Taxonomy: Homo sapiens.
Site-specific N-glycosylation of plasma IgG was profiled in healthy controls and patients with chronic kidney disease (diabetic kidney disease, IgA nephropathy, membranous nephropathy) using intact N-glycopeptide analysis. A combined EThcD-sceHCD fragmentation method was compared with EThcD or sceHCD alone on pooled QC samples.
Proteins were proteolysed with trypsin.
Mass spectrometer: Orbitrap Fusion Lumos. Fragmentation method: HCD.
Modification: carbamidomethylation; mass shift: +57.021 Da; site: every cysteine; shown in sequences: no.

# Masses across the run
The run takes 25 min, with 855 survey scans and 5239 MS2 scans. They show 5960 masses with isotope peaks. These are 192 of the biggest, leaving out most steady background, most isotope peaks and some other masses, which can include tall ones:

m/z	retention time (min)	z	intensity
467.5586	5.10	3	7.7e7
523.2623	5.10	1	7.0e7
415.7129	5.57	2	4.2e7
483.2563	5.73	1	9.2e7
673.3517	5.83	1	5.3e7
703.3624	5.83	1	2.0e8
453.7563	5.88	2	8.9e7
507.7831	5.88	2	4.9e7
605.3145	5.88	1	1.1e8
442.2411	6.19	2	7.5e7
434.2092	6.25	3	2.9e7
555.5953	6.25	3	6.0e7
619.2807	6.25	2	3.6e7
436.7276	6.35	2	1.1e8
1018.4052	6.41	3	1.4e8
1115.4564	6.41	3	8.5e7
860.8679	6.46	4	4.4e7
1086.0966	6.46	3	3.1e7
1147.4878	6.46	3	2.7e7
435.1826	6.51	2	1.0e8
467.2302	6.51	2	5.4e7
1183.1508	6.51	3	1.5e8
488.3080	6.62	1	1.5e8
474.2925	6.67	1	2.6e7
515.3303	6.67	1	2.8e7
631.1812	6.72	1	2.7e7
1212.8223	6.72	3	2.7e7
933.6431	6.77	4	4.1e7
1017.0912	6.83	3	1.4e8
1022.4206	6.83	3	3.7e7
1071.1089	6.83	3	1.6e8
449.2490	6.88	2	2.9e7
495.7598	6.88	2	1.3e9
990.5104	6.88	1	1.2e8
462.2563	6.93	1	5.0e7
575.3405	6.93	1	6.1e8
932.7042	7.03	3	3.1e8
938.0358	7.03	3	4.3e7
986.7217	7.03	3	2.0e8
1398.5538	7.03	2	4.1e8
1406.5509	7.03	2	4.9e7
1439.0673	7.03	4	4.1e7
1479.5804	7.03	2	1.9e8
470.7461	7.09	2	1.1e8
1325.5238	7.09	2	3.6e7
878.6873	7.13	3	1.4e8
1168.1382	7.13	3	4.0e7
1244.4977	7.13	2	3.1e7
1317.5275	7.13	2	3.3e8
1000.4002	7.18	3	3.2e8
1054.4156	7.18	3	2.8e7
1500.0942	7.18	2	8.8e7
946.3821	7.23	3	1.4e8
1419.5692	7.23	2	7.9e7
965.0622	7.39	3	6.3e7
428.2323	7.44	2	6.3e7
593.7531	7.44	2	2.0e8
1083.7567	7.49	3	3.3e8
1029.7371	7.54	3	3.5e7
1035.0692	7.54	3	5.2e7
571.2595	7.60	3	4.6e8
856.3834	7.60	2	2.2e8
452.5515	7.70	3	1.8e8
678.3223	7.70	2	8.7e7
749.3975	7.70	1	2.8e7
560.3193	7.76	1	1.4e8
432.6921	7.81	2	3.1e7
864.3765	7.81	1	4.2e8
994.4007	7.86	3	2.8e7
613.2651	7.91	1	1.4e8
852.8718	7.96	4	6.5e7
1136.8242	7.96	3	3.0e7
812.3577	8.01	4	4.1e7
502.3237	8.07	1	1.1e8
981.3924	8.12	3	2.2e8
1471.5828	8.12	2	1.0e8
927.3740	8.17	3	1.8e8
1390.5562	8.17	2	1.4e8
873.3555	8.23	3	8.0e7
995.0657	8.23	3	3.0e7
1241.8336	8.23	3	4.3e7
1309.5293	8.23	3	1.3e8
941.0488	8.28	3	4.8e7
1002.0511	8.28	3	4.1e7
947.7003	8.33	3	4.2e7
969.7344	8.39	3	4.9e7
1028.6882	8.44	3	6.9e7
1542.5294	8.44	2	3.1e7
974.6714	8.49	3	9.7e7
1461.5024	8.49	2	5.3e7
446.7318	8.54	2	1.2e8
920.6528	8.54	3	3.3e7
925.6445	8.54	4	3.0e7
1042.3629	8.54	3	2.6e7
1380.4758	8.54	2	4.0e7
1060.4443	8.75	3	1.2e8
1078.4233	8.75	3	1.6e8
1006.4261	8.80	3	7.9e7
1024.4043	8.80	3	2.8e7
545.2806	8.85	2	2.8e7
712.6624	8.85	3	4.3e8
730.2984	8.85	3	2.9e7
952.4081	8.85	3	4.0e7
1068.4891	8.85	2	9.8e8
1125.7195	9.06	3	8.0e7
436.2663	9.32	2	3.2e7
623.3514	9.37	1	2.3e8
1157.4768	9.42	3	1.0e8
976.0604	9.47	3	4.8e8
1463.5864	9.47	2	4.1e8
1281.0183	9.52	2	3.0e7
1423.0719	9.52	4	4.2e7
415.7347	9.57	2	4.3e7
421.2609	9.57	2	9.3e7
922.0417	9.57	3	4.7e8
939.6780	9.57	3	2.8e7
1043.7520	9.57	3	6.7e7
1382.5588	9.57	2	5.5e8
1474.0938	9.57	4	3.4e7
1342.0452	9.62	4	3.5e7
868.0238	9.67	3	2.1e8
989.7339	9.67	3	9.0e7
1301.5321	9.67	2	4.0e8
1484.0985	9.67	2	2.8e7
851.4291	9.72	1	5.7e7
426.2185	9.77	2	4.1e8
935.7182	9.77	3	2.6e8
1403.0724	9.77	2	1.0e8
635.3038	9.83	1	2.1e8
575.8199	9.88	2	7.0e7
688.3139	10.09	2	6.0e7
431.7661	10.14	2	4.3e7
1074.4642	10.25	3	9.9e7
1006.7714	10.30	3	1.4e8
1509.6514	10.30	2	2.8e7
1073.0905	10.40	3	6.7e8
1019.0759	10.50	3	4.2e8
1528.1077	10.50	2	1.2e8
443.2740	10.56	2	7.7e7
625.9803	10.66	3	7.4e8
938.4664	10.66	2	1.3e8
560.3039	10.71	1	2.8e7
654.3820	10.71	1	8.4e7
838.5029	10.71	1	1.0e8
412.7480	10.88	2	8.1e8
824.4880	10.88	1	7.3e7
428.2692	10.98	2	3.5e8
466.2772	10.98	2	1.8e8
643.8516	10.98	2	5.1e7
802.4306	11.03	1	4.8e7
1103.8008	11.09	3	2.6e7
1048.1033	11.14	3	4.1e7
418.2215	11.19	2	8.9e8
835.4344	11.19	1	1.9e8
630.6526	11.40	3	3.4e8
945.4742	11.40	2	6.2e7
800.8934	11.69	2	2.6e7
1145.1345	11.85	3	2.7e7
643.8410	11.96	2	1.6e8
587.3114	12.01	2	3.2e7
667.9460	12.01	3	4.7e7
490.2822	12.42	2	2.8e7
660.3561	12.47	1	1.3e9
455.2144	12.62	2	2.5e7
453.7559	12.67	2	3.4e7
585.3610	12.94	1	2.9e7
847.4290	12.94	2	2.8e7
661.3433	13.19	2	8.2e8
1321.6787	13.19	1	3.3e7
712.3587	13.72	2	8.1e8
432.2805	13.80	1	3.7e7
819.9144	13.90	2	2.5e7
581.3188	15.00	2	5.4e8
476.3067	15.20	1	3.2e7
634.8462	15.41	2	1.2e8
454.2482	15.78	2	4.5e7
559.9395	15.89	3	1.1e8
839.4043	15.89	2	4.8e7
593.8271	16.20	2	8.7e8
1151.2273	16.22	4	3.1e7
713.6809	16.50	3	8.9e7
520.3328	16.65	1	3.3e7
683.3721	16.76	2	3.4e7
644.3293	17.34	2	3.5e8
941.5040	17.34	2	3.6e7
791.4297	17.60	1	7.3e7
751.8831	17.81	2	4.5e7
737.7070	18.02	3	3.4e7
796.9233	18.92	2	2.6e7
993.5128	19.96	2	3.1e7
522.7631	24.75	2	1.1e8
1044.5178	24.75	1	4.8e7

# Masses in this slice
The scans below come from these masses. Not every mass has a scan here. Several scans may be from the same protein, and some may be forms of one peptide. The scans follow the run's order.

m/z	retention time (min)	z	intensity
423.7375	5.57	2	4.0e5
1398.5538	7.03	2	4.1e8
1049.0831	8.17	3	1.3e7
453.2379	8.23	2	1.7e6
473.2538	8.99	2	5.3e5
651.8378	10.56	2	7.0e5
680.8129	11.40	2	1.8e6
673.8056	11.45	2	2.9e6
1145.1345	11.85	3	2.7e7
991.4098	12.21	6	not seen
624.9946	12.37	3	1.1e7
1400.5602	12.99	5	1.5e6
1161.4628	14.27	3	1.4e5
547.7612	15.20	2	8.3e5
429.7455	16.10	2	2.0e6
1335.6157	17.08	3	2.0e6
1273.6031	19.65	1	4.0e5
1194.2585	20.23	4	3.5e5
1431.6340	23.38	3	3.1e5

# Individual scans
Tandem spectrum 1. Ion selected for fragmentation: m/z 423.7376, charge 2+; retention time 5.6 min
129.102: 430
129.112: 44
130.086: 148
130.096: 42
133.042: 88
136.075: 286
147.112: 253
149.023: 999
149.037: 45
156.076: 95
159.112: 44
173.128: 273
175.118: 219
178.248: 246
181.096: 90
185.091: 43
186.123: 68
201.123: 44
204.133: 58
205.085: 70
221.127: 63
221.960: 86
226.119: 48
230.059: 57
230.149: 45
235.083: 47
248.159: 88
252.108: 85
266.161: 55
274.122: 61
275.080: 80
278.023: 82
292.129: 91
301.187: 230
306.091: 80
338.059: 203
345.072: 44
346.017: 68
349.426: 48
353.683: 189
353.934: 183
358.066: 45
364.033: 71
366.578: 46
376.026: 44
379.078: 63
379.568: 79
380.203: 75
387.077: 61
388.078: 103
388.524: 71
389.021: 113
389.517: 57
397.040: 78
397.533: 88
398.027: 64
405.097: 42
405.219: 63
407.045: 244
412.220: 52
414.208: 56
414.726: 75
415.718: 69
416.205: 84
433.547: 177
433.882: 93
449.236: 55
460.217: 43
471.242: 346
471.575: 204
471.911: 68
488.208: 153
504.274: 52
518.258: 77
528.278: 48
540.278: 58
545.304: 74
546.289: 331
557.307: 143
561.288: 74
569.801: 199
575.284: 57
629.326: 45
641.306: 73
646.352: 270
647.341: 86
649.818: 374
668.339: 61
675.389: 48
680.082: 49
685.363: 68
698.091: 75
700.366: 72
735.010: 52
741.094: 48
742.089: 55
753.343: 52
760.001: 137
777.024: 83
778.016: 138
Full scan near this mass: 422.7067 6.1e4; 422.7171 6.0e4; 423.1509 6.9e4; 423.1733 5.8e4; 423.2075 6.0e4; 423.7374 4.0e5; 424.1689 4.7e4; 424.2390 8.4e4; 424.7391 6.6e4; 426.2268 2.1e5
Ion assignments: y1-H2O at 129.10; y1-NH3 at 130.09; y1 at 147.11; a2 at 173.13; y2-H2O at 186.12; b2 at 201.12; y2 at 204.13; p-H2O(2+) at 414.73; y5 at 518.26; y6-NH3 at 629.33; y6 at 646.35; b7 at 700.37
Suggested sequence: TVKAENGK
Probability correct: 0.25
Source protein: Glyceraldehyde-3-phosphate dehydrogenase (GAPDH, P04406), if the peptide is right

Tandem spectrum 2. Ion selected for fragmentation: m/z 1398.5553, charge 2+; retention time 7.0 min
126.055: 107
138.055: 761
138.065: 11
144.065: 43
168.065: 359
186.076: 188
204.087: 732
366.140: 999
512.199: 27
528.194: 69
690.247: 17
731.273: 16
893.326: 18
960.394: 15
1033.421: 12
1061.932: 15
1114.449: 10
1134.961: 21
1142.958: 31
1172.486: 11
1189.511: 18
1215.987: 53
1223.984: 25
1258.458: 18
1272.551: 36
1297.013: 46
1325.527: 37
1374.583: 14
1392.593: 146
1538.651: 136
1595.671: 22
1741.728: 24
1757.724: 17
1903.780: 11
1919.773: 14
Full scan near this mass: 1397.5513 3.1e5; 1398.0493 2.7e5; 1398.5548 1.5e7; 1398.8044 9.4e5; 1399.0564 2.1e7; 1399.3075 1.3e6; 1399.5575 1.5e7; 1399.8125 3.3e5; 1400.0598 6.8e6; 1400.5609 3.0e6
Ion assignments: nothing assigned
Suggested sequence: no reliable match

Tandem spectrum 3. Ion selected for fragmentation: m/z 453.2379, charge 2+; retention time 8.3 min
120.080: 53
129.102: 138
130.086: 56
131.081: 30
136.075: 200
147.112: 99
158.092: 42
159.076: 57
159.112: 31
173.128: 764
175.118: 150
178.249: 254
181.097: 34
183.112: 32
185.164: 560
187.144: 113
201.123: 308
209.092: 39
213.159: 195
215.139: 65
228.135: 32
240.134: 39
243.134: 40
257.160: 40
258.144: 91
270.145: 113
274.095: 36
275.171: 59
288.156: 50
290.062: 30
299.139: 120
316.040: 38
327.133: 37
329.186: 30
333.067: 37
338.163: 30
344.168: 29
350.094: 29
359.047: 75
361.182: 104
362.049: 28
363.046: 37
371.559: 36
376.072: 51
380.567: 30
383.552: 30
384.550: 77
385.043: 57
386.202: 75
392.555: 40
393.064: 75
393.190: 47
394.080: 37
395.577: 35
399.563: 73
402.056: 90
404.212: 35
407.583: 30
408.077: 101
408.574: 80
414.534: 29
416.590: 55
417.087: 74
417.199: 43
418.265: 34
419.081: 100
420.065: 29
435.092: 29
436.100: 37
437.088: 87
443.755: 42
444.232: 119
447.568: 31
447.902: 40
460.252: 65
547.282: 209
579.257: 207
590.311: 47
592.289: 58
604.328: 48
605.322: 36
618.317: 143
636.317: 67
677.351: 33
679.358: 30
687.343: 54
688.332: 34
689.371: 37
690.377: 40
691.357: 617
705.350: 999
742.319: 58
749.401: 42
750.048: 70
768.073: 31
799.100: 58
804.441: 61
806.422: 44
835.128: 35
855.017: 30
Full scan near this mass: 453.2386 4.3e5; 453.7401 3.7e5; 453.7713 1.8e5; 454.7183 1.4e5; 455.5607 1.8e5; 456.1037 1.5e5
Ion assignments: y1-NH3 at 158.09; a2 at 173.13; y1 at 175.12; b2-H2O at 183.11; b2 at 201.12; SLG-H2O internal at 240.13; SLG internal at 258.14; b3-H2O at 270.15; b3 at 288.16; p-H2O(2+) at 444.23; y4 at 460.25; y5 at 547.28; y6 at 618.32; y7-H2O at 687.34; y7 at 705.35
Suggested sequence: SLSASLGDR
Probability correct: 0.99

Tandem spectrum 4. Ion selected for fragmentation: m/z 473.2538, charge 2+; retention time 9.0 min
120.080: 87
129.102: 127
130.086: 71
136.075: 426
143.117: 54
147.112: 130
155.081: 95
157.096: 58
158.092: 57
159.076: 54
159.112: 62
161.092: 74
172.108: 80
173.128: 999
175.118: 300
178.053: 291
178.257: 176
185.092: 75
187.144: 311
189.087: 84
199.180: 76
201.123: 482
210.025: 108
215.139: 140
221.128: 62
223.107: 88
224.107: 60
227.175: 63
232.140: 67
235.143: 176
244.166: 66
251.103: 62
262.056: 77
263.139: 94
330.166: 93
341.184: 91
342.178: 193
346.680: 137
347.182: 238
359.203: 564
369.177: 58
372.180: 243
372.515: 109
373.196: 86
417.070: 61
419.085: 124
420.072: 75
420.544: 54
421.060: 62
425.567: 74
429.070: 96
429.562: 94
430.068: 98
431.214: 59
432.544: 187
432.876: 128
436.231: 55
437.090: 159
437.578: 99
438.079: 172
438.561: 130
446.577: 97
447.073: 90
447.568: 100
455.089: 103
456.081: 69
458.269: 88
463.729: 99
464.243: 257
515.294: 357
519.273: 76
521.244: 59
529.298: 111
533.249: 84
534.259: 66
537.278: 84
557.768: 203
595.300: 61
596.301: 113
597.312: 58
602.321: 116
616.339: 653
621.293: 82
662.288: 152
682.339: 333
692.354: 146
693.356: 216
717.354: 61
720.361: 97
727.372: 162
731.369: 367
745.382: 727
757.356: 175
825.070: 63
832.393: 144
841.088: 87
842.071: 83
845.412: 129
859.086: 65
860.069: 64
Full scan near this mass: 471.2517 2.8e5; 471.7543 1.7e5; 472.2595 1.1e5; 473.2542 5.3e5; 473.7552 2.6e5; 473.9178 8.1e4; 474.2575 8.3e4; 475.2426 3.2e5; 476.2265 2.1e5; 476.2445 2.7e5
Ion assignments: y1-NH3 at 158.09; y1 at 175.12; a2 at 187.14; b2 at 215.14; y4-NH3(2+) at 221.13; y3-NH3 at 342.18; y3 at 359.20; b4 at 431.21; y4 at 458.27; p-H2O(2+) at 464.24; y5 at 515.29; y6 at 602.32; y7 at 731.37
Suggested sequence: TLESGVPSR
Probability correct: 0.99

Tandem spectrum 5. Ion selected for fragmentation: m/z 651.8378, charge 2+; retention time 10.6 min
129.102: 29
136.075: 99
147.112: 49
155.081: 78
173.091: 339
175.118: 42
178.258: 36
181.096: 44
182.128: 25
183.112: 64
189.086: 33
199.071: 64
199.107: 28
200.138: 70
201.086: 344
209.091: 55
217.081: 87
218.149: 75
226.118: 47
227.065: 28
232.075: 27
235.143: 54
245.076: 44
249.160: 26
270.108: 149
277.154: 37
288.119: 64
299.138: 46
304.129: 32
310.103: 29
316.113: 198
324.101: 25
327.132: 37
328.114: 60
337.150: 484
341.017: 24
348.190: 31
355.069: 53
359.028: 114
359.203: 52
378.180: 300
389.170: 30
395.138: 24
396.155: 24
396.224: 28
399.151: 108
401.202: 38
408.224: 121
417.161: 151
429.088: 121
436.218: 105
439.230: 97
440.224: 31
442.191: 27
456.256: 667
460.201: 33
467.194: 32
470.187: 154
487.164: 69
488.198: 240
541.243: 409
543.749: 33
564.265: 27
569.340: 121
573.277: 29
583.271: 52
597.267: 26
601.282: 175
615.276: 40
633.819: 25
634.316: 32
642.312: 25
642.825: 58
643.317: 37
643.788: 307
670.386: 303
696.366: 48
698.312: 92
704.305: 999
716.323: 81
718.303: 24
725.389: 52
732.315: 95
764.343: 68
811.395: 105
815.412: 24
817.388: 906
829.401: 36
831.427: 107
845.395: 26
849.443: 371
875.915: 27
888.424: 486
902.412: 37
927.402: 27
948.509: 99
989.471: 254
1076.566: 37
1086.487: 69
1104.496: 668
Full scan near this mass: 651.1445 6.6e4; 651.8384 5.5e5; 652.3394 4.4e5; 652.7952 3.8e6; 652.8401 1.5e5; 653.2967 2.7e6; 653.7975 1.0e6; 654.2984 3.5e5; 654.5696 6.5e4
Ion assignments: nothing assigned
Suggested sequence: unknown

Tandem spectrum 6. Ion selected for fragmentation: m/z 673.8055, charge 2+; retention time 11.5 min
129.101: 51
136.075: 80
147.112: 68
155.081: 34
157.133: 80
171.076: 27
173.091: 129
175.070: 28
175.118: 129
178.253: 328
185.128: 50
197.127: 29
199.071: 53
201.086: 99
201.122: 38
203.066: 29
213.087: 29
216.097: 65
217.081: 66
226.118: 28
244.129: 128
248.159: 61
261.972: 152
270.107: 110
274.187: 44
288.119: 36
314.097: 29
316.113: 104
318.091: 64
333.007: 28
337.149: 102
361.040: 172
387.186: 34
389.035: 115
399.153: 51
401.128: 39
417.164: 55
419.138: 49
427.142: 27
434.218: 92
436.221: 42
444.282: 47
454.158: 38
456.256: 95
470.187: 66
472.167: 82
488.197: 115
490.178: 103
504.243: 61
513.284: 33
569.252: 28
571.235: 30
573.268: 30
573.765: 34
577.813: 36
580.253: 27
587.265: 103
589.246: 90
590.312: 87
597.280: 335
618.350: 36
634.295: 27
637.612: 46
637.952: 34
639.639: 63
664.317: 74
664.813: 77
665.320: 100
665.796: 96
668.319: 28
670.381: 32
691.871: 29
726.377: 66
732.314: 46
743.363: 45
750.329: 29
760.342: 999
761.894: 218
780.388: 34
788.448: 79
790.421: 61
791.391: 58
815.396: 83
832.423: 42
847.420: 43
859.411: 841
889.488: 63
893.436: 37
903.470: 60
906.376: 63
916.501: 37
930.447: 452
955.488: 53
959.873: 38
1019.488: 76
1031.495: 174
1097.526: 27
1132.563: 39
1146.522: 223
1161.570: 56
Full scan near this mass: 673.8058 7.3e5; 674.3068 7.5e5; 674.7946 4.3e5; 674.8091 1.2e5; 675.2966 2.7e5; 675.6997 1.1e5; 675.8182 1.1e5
Ion assignments: Y immonium at 136.08; a2 at 173.09; y1 at 175.12; DT-H2O internal at 199.07; b2 at 201.09; DT internal at 217.08; y2 at 274.19; a3 at 288.12; b3 at 316.11; DTAV internal at 387.19; b4-H2O at 399.15; b4 at 417.16; y3 at 434.22; b5-H2O at 470.19; b5 at 488.20; b6-H2O at 569.25; y9(2+) at 573.77; y4-NH3 at 580.25; b6 at 587.27; y4 at 597.28; b7-H2O at 732.31; b7 at 750.33; y5 at 760.34; y6 at 859.41; y7 at 930.45; y8 at 1031.50; y9 at 1146.52
Suggested sequence: AEDTAVYYCVR
Probability correct: 0.99
Source protein: Probable non-functional immunoglobulin heavy variable 3-35 (IGHV3-35, A0A0C4DH35)

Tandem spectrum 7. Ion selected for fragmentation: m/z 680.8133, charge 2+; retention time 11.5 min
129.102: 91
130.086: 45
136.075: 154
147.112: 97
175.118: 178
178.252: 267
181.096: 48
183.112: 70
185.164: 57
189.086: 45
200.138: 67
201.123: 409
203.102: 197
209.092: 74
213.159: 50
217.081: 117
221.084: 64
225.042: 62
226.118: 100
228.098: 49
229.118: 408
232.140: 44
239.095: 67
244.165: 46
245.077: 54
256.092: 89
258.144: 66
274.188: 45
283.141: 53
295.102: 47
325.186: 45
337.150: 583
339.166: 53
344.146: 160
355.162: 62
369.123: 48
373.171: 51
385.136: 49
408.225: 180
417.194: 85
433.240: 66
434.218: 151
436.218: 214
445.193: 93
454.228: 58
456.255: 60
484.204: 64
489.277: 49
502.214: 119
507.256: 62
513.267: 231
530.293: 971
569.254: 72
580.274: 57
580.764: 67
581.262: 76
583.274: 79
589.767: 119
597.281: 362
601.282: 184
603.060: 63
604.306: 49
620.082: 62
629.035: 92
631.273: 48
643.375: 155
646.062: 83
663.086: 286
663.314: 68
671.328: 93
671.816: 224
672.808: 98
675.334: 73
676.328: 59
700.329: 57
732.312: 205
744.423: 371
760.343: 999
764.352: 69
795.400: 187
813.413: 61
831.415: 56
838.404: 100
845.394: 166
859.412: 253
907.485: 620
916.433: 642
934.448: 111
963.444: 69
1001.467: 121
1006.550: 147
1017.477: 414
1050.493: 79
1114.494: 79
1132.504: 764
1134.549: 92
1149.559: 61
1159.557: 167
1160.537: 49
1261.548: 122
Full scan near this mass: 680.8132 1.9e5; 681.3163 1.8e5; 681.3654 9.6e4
Ion assignments: nothing assigned
Suggested sequence: not identified

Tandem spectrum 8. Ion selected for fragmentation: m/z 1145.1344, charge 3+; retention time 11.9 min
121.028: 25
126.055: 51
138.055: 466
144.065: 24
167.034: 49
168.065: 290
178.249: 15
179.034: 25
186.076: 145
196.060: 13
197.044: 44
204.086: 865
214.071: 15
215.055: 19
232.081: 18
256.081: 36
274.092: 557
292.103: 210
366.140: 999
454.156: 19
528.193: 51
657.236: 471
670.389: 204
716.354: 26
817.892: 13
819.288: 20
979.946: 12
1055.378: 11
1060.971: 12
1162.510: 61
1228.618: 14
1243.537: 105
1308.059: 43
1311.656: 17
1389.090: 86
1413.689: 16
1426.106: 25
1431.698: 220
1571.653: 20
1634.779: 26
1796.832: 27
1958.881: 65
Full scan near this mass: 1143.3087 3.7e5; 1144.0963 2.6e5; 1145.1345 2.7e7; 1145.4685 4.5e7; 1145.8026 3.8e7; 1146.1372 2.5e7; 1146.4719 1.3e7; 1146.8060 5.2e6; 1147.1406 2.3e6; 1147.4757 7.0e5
Ion assignments: nothing assigned
Suggested sequence: unknown

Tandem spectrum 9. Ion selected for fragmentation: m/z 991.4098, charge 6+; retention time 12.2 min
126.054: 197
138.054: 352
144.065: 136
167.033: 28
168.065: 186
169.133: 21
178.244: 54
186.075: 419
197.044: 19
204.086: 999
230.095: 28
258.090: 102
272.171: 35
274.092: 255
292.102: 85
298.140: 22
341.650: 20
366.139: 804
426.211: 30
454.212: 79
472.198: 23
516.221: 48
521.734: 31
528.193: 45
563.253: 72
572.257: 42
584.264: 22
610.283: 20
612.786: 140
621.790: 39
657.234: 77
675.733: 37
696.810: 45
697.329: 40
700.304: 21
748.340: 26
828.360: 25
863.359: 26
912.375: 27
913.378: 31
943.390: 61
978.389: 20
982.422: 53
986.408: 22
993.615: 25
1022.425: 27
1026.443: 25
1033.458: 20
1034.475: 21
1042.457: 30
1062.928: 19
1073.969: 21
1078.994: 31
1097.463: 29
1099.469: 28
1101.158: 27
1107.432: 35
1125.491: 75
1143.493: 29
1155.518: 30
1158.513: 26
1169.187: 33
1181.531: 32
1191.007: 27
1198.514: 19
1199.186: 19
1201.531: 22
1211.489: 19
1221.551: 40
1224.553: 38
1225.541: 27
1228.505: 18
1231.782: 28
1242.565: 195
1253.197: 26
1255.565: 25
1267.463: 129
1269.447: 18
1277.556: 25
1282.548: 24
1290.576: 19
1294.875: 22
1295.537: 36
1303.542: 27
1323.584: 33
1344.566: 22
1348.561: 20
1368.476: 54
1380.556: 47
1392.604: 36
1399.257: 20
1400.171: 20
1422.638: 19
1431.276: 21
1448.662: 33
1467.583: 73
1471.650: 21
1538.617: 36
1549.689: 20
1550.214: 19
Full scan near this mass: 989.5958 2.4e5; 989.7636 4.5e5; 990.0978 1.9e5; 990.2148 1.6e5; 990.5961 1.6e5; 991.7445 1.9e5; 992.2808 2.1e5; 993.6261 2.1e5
Ion assignments: nothing assigned
Suggested sequence: no reliable match

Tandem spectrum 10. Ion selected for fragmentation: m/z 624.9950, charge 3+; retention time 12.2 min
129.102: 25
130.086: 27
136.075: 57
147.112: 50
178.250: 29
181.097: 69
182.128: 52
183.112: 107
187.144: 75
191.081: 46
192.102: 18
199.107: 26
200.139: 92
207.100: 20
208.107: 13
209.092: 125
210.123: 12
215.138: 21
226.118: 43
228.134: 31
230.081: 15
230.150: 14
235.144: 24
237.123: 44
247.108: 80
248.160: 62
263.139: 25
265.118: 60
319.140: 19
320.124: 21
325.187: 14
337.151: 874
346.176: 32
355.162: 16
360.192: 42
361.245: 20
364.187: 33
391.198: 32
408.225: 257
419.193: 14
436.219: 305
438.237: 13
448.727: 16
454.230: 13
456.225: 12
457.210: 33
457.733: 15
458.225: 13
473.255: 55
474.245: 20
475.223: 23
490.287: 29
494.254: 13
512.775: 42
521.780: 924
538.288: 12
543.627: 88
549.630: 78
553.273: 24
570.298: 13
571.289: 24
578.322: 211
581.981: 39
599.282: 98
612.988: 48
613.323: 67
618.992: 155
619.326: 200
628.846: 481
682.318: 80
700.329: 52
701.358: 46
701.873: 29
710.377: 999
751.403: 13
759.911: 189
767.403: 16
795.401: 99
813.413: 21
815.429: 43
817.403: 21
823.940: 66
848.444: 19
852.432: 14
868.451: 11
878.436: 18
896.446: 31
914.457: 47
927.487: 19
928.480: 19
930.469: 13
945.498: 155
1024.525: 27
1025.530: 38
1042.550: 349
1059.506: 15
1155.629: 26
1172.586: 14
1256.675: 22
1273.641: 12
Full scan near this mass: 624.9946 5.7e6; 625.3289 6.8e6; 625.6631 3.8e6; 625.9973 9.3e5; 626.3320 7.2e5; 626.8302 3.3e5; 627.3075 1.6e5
Ion assignments: y1-H2O at 129.10; y1-NH3 at 130.09; Y immonium at 136.08; y1 at 147.11; TL-CO internal at 187.14; a2 at 199.11; QV-CO internal at 200.14; b2-H2O at 209.09; TL internal at 215.14; PQ internal at 226.12; QV internal at 228.13; y2-H2O at 230.15; VY-CO internal at 235.14; YT-CO internal at 237.12; YT-H2O internal at 247.11; y2 at 248.16; VY internal at 263.14; YT internal at 265.12; PQV internal at 325.19; b3-H2O at 337.15; VYT-H2O internal at 346.18; b3 at 355.16; y3 at 361.25; VYT internal at 364.19; QVY internal at 391.20; b4-H2O at 436.22; b4 at 454.23; y8(2+) at 473.26; y4 at 490.29; y9-H2O(2+) at 512.78; y9(2+) at 521.78; y14(3+) at 549.63; PPSRD internal at 553.27; y10(2+) at 578.32; y15(3+) at 581.98; b5-H2O at 599.28; p-H2O(3+) at 618.99; p-NH3(3+) at 619.33; y11(2+) at 628.85; PPSRDE internal at 682.32; b6-H2O at 700.33; y12(2+) at 710.38; y13-NH3(2+) at 751.40; y13(2+) at 759.91; b14(2+) at 813.41; y14-NH3(2+) at 815.43; y14(2+) at 823.94; y7 at 848.44; y8-H2O at 927.49; b8 at 928.48; y8 at 945.50; b9 at 1025.53; y9 at 1042.55; y10 at 1155.63; y11 at 1256.68
Suggested sequence: EPQVYTLPPSRDELTK
Probability correct: 0.99
Source protein: Immunoglobulin gamma-1 heavy chain (P0DOX5) (or a close relative)

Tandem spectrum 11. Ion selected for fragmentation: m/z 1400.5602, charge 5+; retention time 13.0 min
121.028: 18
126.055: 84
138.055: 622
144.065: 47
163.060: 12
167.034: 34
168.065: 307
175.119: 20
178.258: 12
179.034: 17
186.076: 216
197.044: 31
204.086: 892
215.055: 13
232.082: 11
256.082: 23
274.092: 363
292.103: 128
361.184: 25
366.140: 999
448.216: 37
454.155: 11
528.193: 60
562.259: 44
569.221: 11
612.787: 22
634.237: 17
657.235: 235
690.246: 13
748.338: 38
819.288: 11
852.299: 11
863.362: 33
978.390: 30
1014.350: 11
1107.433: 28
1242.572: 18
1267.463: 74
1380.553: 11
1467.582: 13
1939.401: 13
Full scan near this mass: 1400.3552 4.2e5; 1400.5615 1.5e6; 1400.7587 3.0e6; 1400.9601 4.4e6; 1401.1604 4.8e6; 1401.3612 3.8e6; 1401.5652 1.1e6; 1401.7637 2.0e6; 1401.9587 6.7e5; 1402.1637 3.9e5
Ion assignments: nothing assigned
Suggested sequence: unidentified

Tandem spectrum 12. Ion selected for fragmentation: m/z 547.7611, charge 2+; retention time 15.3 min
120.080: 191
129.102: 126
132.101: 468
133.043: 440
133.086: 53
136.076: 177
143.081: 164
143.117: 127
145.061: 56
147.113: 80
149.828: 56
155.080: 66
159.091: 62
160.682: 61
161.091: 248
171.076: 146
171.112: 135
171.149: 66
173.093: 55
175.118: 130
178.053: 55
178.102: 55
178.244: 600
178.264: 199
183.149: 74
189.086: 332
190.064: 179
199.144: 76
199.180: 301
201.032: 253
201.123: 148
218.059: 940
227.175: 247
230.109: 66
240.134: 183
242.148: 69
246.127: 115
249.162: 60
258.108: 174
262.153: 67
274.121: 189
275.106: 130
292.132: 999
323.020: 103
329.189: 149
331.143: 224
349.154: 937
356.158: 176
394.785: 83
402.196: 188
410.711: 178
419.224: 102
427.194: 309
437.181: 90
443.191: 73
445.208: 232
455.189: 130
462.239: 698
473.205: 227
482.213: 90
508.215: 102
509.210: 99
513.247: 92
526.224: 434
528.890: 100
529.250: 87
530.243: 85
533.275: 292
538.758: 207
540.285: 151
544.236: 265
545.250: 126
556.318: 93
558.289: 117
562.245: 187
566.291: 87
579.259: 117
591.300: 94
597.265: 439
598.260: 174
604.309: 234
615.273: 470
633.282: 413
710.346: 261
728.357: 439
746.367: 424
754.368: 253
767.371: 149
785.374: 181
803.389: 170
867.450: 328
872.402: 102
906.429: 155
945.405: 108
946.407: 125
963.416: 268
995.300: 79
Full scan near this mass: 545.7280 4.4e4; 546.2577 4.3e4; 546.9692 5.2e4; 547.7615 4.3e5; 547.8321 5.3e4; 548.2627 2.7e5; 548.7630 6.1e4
Ion assignments: y1 at 132.10; C(cam) immonium at 133.04; AA internal at 143.08; LG-CO internal at 143.12; SG internal at 145.06; TA-H2O internal at 155.08; a2 at 161.09; b2-H2O at 171.08; LG internal at 171.11; TA internal at 173.09; b2 at 189.09; GC-CO internal at 190.06; GC internal at 218.06; ALG internal at 242.15; b3-H2O at 258.11; y2-H2O at 274.12; y2 at 292.13; y3-H2O at 331.14; y3 at 349.15; y4 at 462.24; y5 at 533.28; p-H2O(2+) at 538.76; b7-H2O at 544.24; b7 at 562.25; y6 at 604.31; b8-H2O at 615.27; b8 at 633.28; b9-H2O at 728.36; b9 at 746.37; b10-H2O at 785.37; b10 at 803.39; y10 at 906.43; b11-H2O at 945.41; b11-H2O iso1 at 946.41; b11 at 963.42
Suggested sequence: STSGGTAALGCL
Probability correct: 0.99
Source protein: Immunoglobulin gamma-1 heavy chain (P0DOX5) (or a close relative)

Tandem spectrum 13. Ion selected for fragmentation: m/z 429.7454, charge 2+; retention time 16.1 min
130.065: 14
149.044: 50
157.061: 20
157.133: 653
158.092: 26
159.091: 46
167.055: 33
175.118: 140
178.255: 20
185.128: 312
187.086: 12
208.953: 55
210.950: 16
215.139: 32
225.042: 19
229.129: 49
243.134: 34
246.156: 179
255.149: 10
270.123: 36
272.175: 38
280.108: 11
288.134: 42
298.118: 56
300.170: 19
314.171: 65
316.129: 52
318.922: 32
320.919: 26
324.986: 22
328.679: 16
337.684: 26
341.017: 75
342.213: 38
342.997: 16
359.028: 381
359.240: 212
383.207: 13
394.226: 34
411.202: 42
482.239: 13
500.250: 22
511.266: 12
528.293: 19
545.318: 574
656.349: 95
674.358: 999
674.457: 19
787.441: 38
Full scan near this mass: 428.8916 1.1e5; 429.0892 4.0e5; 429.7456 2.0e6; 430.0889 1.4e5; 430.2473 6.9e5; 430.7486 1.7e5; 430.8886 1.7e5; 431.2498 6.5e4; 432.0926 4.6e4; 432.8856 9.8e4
Ion assignments: a2 at 157.13; y1-NH3 at 158.09; W immonium at 159.09; y1 at 175.12; b2 at 185.13; LE-CO internal at 215.14; y2-NH3 at 229.13; LE internal at 243.13; y2 at 246.16; WL-CO internal at 272.18; EW-CO internal at 288.13; EW-H2O internal at 298.12; WL internal at 300.17; b3 at 314.17; EW internal at 316.13; y5-H2O(2+) at 328.68; y5(2+) at 337.68; y3-NH3 at 342.21; y3 at 359.24; y6(2+) at 394.23; b4-H2O at 482.24; b4 at 500.25; y4-NH3 at 528.29; y4 at 545.32; y5-H2O at 656.35; y5 at 674.36; y6 at 787.44
Suggested sequence: ALEWLAR
Probability correct: 0.99
Source protein: Immunoglobulin mu heavy chain (P0DOX6) (or a close relative)

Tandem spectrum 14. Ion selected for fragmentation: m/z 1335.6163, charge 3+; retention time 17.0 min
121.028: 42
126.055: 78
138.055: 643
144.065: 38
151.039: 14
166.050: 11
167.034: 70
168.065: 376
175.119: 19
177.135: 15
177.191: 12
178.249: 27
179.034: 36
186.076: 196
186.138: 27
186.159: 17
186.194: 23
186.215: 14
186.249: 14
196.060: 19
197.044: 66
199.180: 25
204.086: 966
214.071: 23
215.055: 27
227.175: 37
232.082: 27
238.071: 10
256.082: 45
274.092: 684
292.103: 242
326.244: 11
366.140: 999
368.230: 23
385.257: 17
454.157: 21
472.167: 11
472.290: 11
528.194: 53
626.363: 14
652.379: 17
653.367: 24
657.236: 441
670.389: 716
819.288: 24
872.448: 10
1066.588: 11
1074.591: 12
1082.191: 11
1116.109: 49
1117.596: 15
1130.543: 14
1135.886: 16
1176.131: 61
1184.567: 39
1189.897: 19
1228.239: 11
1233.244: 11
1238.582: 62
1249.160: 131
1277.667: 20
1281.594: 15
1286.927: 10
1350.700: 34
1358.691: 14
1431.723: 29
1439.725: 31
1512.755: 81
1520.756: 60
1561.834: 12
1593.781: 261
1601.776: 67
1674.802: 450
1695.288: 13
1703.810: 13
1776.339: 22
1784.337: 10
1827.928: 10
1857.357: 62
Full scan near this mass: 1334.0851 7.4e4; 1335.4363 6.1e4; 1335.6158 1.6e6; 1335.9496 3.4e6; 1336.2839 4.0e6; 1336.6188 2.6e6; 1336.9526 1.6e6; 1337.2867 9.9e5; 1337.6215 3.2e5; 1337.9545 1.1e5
Ion assignments: HexNAc fragment at 138.06; HexNAc fragment at 144.07; HexNAc-2H2O at 168.07; y1 at 175.12; HexNAc-H2O at 186.08; a2 at 199.18; HexNAc at 204.09; b2 at 227.18; NeuAc-H2O at 274.09; NeuAc at 292.10; b3 at 326.24; HexHexNAc at 366.14; y3-NH3 at 368.23; y3 at 385.26; y4 at 472.29; Hex2HexNAc at 528.19; y6-H2O at 652.38; y6-NH3 at 653.37; HexHexNAcNeuAc at 657.24; y6 at 670.39; y8 at 872.45; Y0(2+) at 1074.59; Y1(2+) at 1176.13; Y1+Fuc(2+) at 1249.16; Y2(2+) at 1277.67; Y2+Fuc(2+) at 1350.70; Y3(2+) at 1358.69; Y4(2+) at 1439.73; Y5(2+) at 1520.76
Suggested sequence: IIVPLNNREN[+1856.6556]ISDPTSPLR
Probability correct: 0.90
Source protein: Immunoglobulin J chain (JCHAIN, P01591)

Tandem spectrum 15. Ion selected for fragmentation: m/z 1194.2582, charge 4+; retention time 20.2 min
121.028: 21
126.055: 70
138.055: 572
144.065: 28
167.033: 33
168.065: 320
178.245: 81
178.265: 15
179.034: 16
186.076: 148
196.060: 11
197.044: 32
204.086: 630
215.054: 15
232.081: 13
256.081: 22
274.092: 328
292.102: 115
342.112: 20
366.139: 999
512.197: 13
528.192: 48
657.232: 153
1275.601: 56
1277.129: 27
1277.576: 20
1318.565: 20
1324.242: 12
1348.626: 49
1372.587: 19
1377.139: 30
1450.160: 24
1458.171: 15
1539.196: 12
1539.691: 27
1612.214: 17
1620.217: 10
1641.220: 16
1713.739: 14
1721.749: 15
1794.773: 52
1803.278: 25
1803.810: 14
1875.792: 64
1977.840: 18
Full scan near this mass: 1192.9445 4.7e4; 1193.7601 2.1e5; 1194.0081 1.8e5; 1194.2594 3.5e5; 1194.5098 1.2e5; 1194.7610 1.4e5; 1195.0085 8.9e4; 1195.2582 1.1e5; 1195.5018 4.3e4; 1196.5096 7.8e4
Ion assignments: nothing assigned
Suggested sequence: not identified

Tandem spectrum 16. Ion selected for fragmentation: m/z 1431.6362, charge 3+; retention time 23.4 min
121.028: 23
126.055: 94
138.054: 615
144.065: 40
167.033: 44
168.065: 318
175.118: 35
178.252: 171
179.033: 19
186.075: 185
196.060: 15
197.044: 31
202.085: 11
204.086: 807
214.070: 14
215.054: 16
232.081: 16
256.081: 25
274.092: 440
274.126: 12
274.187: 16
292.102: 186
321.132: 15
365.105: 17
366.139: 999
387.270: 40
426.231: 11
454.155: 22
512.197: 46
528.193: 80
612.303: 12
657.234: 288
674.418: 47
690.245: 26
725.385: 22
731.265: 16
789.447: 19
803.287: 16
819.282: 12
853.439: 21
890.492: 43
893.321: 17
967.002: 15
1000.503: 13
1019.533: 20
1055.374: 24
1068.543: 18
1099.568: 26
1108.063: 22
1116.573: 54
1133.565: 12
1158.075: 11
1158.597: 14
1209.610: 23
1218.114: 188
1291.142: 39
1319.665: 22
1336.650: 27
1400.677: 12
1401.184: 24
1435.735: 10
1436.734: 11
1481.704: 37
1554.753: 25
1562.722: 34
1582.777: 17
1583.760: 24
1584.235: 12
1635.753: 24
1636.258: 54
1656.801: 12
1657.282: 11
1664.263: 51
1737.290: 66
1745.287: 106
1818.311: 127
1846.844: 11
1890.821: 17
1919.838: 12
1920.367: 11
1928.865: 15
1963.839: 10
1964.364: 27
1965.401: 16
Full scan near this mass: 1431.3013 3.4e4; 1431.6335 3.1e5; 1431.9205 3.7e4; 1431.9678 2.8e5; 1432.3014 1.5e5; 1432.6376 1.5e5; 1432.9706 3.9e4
Ion assignments: HexNAc fragment at 138.05; HexNAc fragment at 144.07; HexNAc-2H2O at 168.07; y1 at 175.12; HexNAc-H2O at 186.08; HexNAc at 204.09; NeuAc-H2O at 274.09; y2 at 274.19; NeuAc at 292.10; HexHexNAc at 366.14; y3 at 387.27; PTNL internal at 426.23; HexHexNAcFuc at 512.20; Hex2HexNAc at 528.19; b6 at 612.30; HexHexNAcNeuAc at 657.23; y6 at 674.42; b7 at 725.39; y7 at 789.45; b8 at 853.44; y8 at 890.49; y17(2+) at 967.00; b9 at 1000.50; y9 at 1019.53; b10 at 1099.57; y10 at 1133.57; Y1(2+) at 1218.11; Y1+Fuc(2+) at 1291.14; Y2(2+) at 1319.67; Y3(2+) at 1400.68; Y3(2+) iso1 at 1401.18; Y4(2+) at 1481.70; Y5(2+) at 1562.72
Suggested sequence: LDAPTNLQFVN[+2059.7349]ETDSTVLVR with an M+1 precursor
Probability correct: 0.90
Source protein: Fibronectin (FN1, P02751)

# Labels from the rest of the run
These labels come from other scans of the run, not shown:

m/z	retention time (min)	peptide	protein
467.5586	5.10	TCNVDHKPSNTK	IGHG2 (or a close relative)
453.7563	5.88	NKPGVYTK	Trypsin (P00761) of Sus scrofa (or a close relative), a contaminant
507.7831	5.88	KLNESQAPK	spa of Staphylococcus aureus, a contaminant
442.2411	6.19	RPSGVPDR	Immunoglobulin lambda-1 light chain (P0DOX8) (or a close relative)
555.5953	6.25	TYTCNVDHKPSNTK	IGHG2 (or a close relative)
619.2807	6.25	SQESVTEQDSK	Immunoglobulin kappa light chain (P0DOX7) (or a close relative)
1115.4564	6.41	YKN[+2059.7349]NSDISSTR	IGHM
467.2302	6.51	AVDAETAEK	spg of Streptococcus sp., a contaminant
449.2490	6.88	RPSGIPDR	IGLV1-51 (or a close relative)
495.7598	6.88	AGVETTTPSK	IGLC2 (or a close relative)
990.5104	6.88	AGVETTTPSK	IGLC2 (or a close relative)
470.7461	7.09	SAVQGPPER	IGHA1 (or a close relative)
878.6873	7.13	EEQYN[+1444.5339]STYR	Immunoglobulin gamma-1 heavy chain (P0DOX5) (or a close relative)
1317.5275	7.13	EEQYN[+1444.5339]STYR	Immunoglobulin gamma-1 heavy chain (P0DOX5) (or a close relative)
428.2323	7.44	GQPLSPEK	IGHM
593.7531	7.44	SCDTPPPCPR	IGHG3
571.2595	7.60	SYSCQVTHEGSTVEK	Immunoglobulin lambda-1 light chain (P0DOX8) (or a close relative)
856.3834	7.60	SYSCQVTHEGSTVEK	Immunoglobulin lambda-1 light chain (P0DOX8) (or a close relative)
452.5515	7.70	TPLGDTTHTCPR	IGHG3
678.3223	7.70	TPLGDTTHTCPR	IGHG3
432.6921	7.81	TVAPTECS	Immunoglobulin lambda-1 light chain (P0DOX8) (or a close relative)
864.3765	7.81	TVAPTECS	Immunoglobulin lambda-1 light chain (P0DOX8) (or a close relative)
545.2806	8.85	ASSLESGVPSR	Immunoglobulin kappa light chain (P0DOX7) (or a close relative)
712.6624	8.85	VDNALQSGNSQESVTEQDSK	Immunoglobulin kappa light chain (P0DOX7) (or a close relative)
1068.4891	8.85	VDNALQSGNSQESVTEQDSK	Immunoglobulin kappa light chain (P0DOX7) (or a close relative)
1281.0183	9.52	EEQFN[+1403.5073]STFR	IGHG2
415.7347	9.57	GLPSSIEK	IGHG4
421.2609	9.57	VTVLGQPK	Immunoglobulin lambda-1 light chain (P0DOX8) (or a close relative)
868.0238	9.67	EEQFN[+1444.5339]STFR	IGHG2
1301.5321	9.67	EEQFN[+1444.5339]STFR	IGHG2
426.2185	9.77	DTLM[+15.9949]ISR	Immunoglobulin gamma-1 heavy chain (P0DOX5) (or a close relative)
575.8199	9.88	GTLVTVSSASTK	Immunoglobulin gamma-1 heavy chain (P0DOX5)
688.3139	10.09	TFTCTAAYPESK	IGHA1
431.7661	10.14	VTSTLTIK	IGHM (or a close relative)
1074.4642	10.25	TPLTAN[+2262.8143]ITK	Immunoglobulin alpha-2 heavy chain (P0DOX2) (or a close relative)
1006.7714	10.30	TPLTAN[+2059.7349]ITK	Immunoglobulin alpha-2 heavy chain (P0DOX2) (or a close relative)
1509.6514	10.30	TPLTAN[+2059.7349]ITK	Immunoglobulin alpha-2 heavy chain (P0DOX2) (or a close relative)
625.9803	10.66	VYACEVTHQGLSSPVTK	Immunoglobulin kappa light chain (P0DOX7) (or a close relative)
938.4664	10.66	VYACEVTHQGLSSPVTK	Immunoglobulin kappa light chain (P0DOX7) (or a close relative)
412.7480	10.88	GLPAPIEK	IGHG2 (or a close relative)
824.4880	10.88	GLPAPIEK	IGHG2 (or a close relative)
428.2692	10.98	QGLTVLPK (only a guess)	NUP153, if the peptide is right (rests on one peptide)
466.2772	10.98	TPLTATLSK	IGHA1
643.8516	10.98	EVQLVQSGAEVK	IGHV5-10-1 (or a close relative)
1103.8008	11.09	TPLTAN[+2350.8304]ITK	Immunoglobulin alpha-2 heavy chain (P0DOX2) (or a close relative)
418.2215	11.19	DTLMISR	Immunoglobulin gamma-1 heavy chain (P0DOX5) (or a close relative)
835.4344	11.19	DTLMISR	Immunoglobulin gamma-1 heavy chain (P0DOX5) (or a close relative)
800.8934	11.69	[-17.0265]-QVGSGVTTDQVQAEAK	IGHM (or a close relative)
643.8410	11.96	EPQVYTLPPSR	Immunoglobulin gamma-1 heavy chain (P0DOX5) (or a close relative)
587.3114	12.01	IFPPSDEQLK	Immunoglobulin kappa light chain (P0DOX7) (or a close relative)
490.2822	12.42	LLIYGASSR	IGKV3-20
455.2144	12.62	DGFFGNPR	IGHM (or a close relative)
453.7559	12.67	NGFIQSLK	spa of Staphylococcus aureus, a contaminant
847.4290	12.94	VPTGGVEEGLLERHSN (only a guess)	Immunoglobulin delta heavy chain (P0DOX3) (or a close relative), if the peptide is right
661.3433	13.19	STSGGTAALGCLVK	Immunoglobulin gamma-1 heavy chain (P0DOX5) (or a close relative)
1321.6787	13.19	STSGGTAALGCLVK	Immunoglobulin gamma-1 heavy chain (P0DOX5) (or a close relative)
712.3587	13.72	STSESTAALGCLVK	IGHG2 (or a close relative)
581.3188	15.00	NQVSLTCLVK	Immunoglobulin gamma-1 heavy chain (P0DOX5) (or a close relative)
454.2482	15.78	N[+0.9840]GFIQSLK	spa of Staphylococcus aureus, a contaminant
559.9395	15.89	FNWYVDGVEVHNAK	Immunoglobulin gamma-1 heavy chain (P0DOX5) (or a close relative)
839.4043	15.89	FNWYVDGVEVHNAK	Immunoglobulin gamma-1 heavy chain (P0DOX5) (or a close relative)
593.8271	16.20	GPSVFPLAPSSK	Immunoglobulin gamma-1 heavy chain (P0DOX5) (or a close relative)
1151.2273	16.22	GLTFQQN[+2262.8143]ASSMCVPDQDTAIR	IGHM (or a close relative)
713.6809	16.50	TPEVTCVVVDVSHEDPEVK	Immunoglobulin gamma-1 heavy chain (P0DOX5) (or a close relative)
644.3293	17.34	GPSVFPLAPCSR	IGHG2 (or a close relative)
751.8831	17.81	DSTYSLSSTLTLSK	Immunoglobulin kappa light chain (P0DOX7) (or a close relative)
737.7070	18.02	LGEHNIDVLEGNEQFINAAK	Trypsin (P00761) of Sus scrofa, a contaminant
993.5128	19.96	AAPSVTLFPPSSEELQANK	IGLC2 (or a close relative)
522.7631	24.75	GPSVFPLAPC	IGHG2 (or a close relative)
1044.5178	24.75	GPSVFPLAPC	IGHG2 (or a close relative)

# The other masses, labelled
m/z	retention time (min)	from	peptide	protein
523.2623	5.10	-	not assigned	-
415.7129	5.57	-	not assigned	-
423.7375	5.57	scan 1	TVKAENGK (only a guess)	GAPDH, if the peptide is right
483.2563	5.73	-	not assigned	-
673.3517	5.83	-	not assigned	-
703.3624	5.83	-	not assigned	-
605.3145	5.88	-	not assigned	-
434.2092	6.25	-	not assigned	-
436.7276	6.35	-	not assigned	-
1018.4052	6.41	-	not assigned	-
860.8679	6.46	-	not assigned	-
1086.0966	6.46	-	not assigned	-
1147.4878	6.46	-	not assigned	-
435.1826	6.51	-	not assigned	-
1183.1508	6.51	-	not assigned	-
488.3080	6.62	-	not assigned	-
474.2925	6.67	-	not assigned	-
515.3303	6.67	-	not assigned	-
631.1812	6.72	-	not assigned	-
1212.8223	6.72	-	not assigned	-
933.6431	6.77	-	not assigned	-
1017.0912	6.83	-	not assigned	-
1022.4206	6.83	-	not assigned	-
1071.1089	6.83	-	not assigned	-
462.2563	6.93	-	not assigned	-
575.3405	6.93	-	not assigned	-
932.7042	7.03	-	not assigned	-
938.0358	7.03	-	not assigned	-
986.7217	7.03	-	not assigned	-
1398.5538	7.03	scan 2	not assigned	-
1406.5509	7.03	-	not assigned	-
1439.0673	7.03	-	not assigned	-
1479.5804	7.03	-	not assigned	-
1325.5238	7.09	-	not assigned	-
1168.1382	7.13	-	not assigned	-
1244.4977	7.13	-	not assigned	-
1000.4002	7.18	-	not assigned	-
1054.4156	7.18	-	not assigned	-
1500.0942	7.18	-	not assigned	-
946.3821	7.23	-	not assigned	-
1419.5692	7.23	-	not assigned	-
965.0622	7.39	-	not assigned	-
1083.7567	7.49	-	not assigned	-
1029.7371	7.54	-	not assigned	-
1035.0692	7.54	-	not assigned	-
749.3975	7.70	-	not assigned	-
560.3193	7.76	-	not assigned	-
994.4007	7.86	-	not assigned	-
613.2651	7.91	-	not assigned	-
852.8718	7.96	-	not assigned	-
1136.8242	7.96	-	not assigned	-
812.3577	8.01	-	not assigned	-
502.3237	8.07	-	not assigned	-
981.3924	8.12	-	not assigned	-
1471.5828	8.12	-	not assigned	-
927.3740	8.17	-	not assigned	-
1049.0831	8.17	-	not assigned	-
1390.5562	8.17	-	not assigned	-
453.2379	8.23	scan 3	SLSASLGDR	-
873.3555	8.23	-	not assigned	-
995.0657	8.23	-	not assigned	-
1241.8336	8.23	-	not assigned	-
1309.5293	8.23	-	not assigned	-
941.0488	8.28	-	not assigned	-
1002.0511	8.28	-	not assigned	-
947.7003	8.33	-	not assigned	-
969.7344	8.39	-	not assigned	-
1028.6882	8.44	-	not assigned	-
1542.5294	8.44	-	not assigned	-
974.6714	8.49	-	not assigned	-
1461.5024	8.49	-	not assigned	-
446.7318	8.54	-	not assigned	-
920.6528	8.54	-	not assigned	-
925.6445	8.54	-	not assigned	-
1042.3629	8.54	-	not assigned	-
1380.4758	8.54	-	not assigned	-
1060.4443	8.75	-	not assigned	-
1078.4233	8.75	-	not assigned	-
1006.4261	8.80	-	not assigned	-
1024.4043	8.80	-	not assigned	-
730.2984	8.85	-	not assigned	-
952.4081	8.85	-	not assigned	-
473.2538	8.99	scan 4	TLESGVPSR	-
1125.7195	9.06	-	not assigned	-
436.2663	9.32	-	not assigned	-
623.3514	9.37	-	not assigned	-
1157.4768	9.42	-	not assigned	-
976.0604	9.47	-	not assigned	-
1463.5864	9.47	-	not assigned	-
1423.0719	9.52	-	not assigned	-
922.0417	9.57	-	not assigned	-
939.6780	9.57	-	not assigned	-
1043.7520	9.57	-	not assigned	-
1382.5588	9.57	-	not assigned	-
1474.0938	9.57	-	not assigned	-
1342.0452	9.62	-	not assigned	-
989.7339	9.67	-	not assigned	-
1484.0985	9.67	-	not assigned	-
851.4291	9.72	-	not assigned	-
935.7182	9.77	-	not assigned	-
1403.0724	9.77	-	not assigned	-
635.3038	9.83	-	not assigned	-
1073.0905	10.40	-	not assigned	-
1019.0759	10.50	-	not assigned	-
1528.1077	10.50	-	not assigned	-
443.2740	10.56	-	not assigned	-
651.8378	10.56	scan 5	not assigned	-
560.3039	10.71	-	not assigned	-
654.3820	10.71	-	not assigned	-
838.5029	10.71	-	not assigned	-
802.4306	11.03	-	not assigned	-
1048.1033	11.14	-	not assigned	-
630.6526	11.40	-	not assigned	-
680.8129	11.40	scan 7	not assigned	-
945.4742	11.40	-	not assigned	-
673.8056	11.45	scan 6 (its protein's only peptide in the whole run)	AEDTAVYYCVR	IGHV3-35 (rests on one peptide)
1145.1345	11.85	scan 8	not assigned	-
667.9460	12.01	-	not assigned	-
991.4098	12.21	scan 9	not assigned	-
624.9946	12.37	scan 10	EPQVYTLPPSRDELTK	Immunoglobulin gamma-1 heavy chain (P0DOX5) (or a close relative)
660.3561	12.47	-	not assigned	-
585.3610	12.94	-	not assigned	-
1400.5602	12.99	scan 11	not assigned	-
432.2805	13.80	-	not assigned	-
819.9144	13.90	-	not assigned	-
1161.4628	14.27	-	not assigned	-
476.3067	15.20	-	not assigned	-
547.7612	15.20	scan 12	STSGGTAALGCL	Immunoglobulin gamma-1 heavy chain (P0DOX5) (or a close relative)
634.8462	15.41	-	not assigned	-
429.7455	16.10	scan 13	ALEWLAR	Immunoglobulin mu heavy chain (P0DOX6) (or a close relative)
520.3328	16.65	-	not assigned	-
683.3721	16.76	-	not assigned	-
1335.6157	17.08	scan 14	IIVPLNNREN[+1856.6556]ISDPTSPLR	JCHAIN
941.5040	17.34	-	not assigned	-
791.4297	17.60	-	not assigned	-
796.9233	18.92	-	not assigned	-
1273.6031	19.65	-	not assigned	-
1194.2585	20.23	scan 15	not assigned	-
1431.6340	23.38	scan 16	LDAPTNLQFVN[+2059.7349]ETDSTVLVR with an M+1 precursor	FN1

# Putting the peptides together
- Scans 10 and 12: 2 peptides of Immunoglobulin gamma-1 heavy chain (P0DOX5). These scans cover residues 136-147 and 347-362 of its 449 residues. Each could also come from a close relative.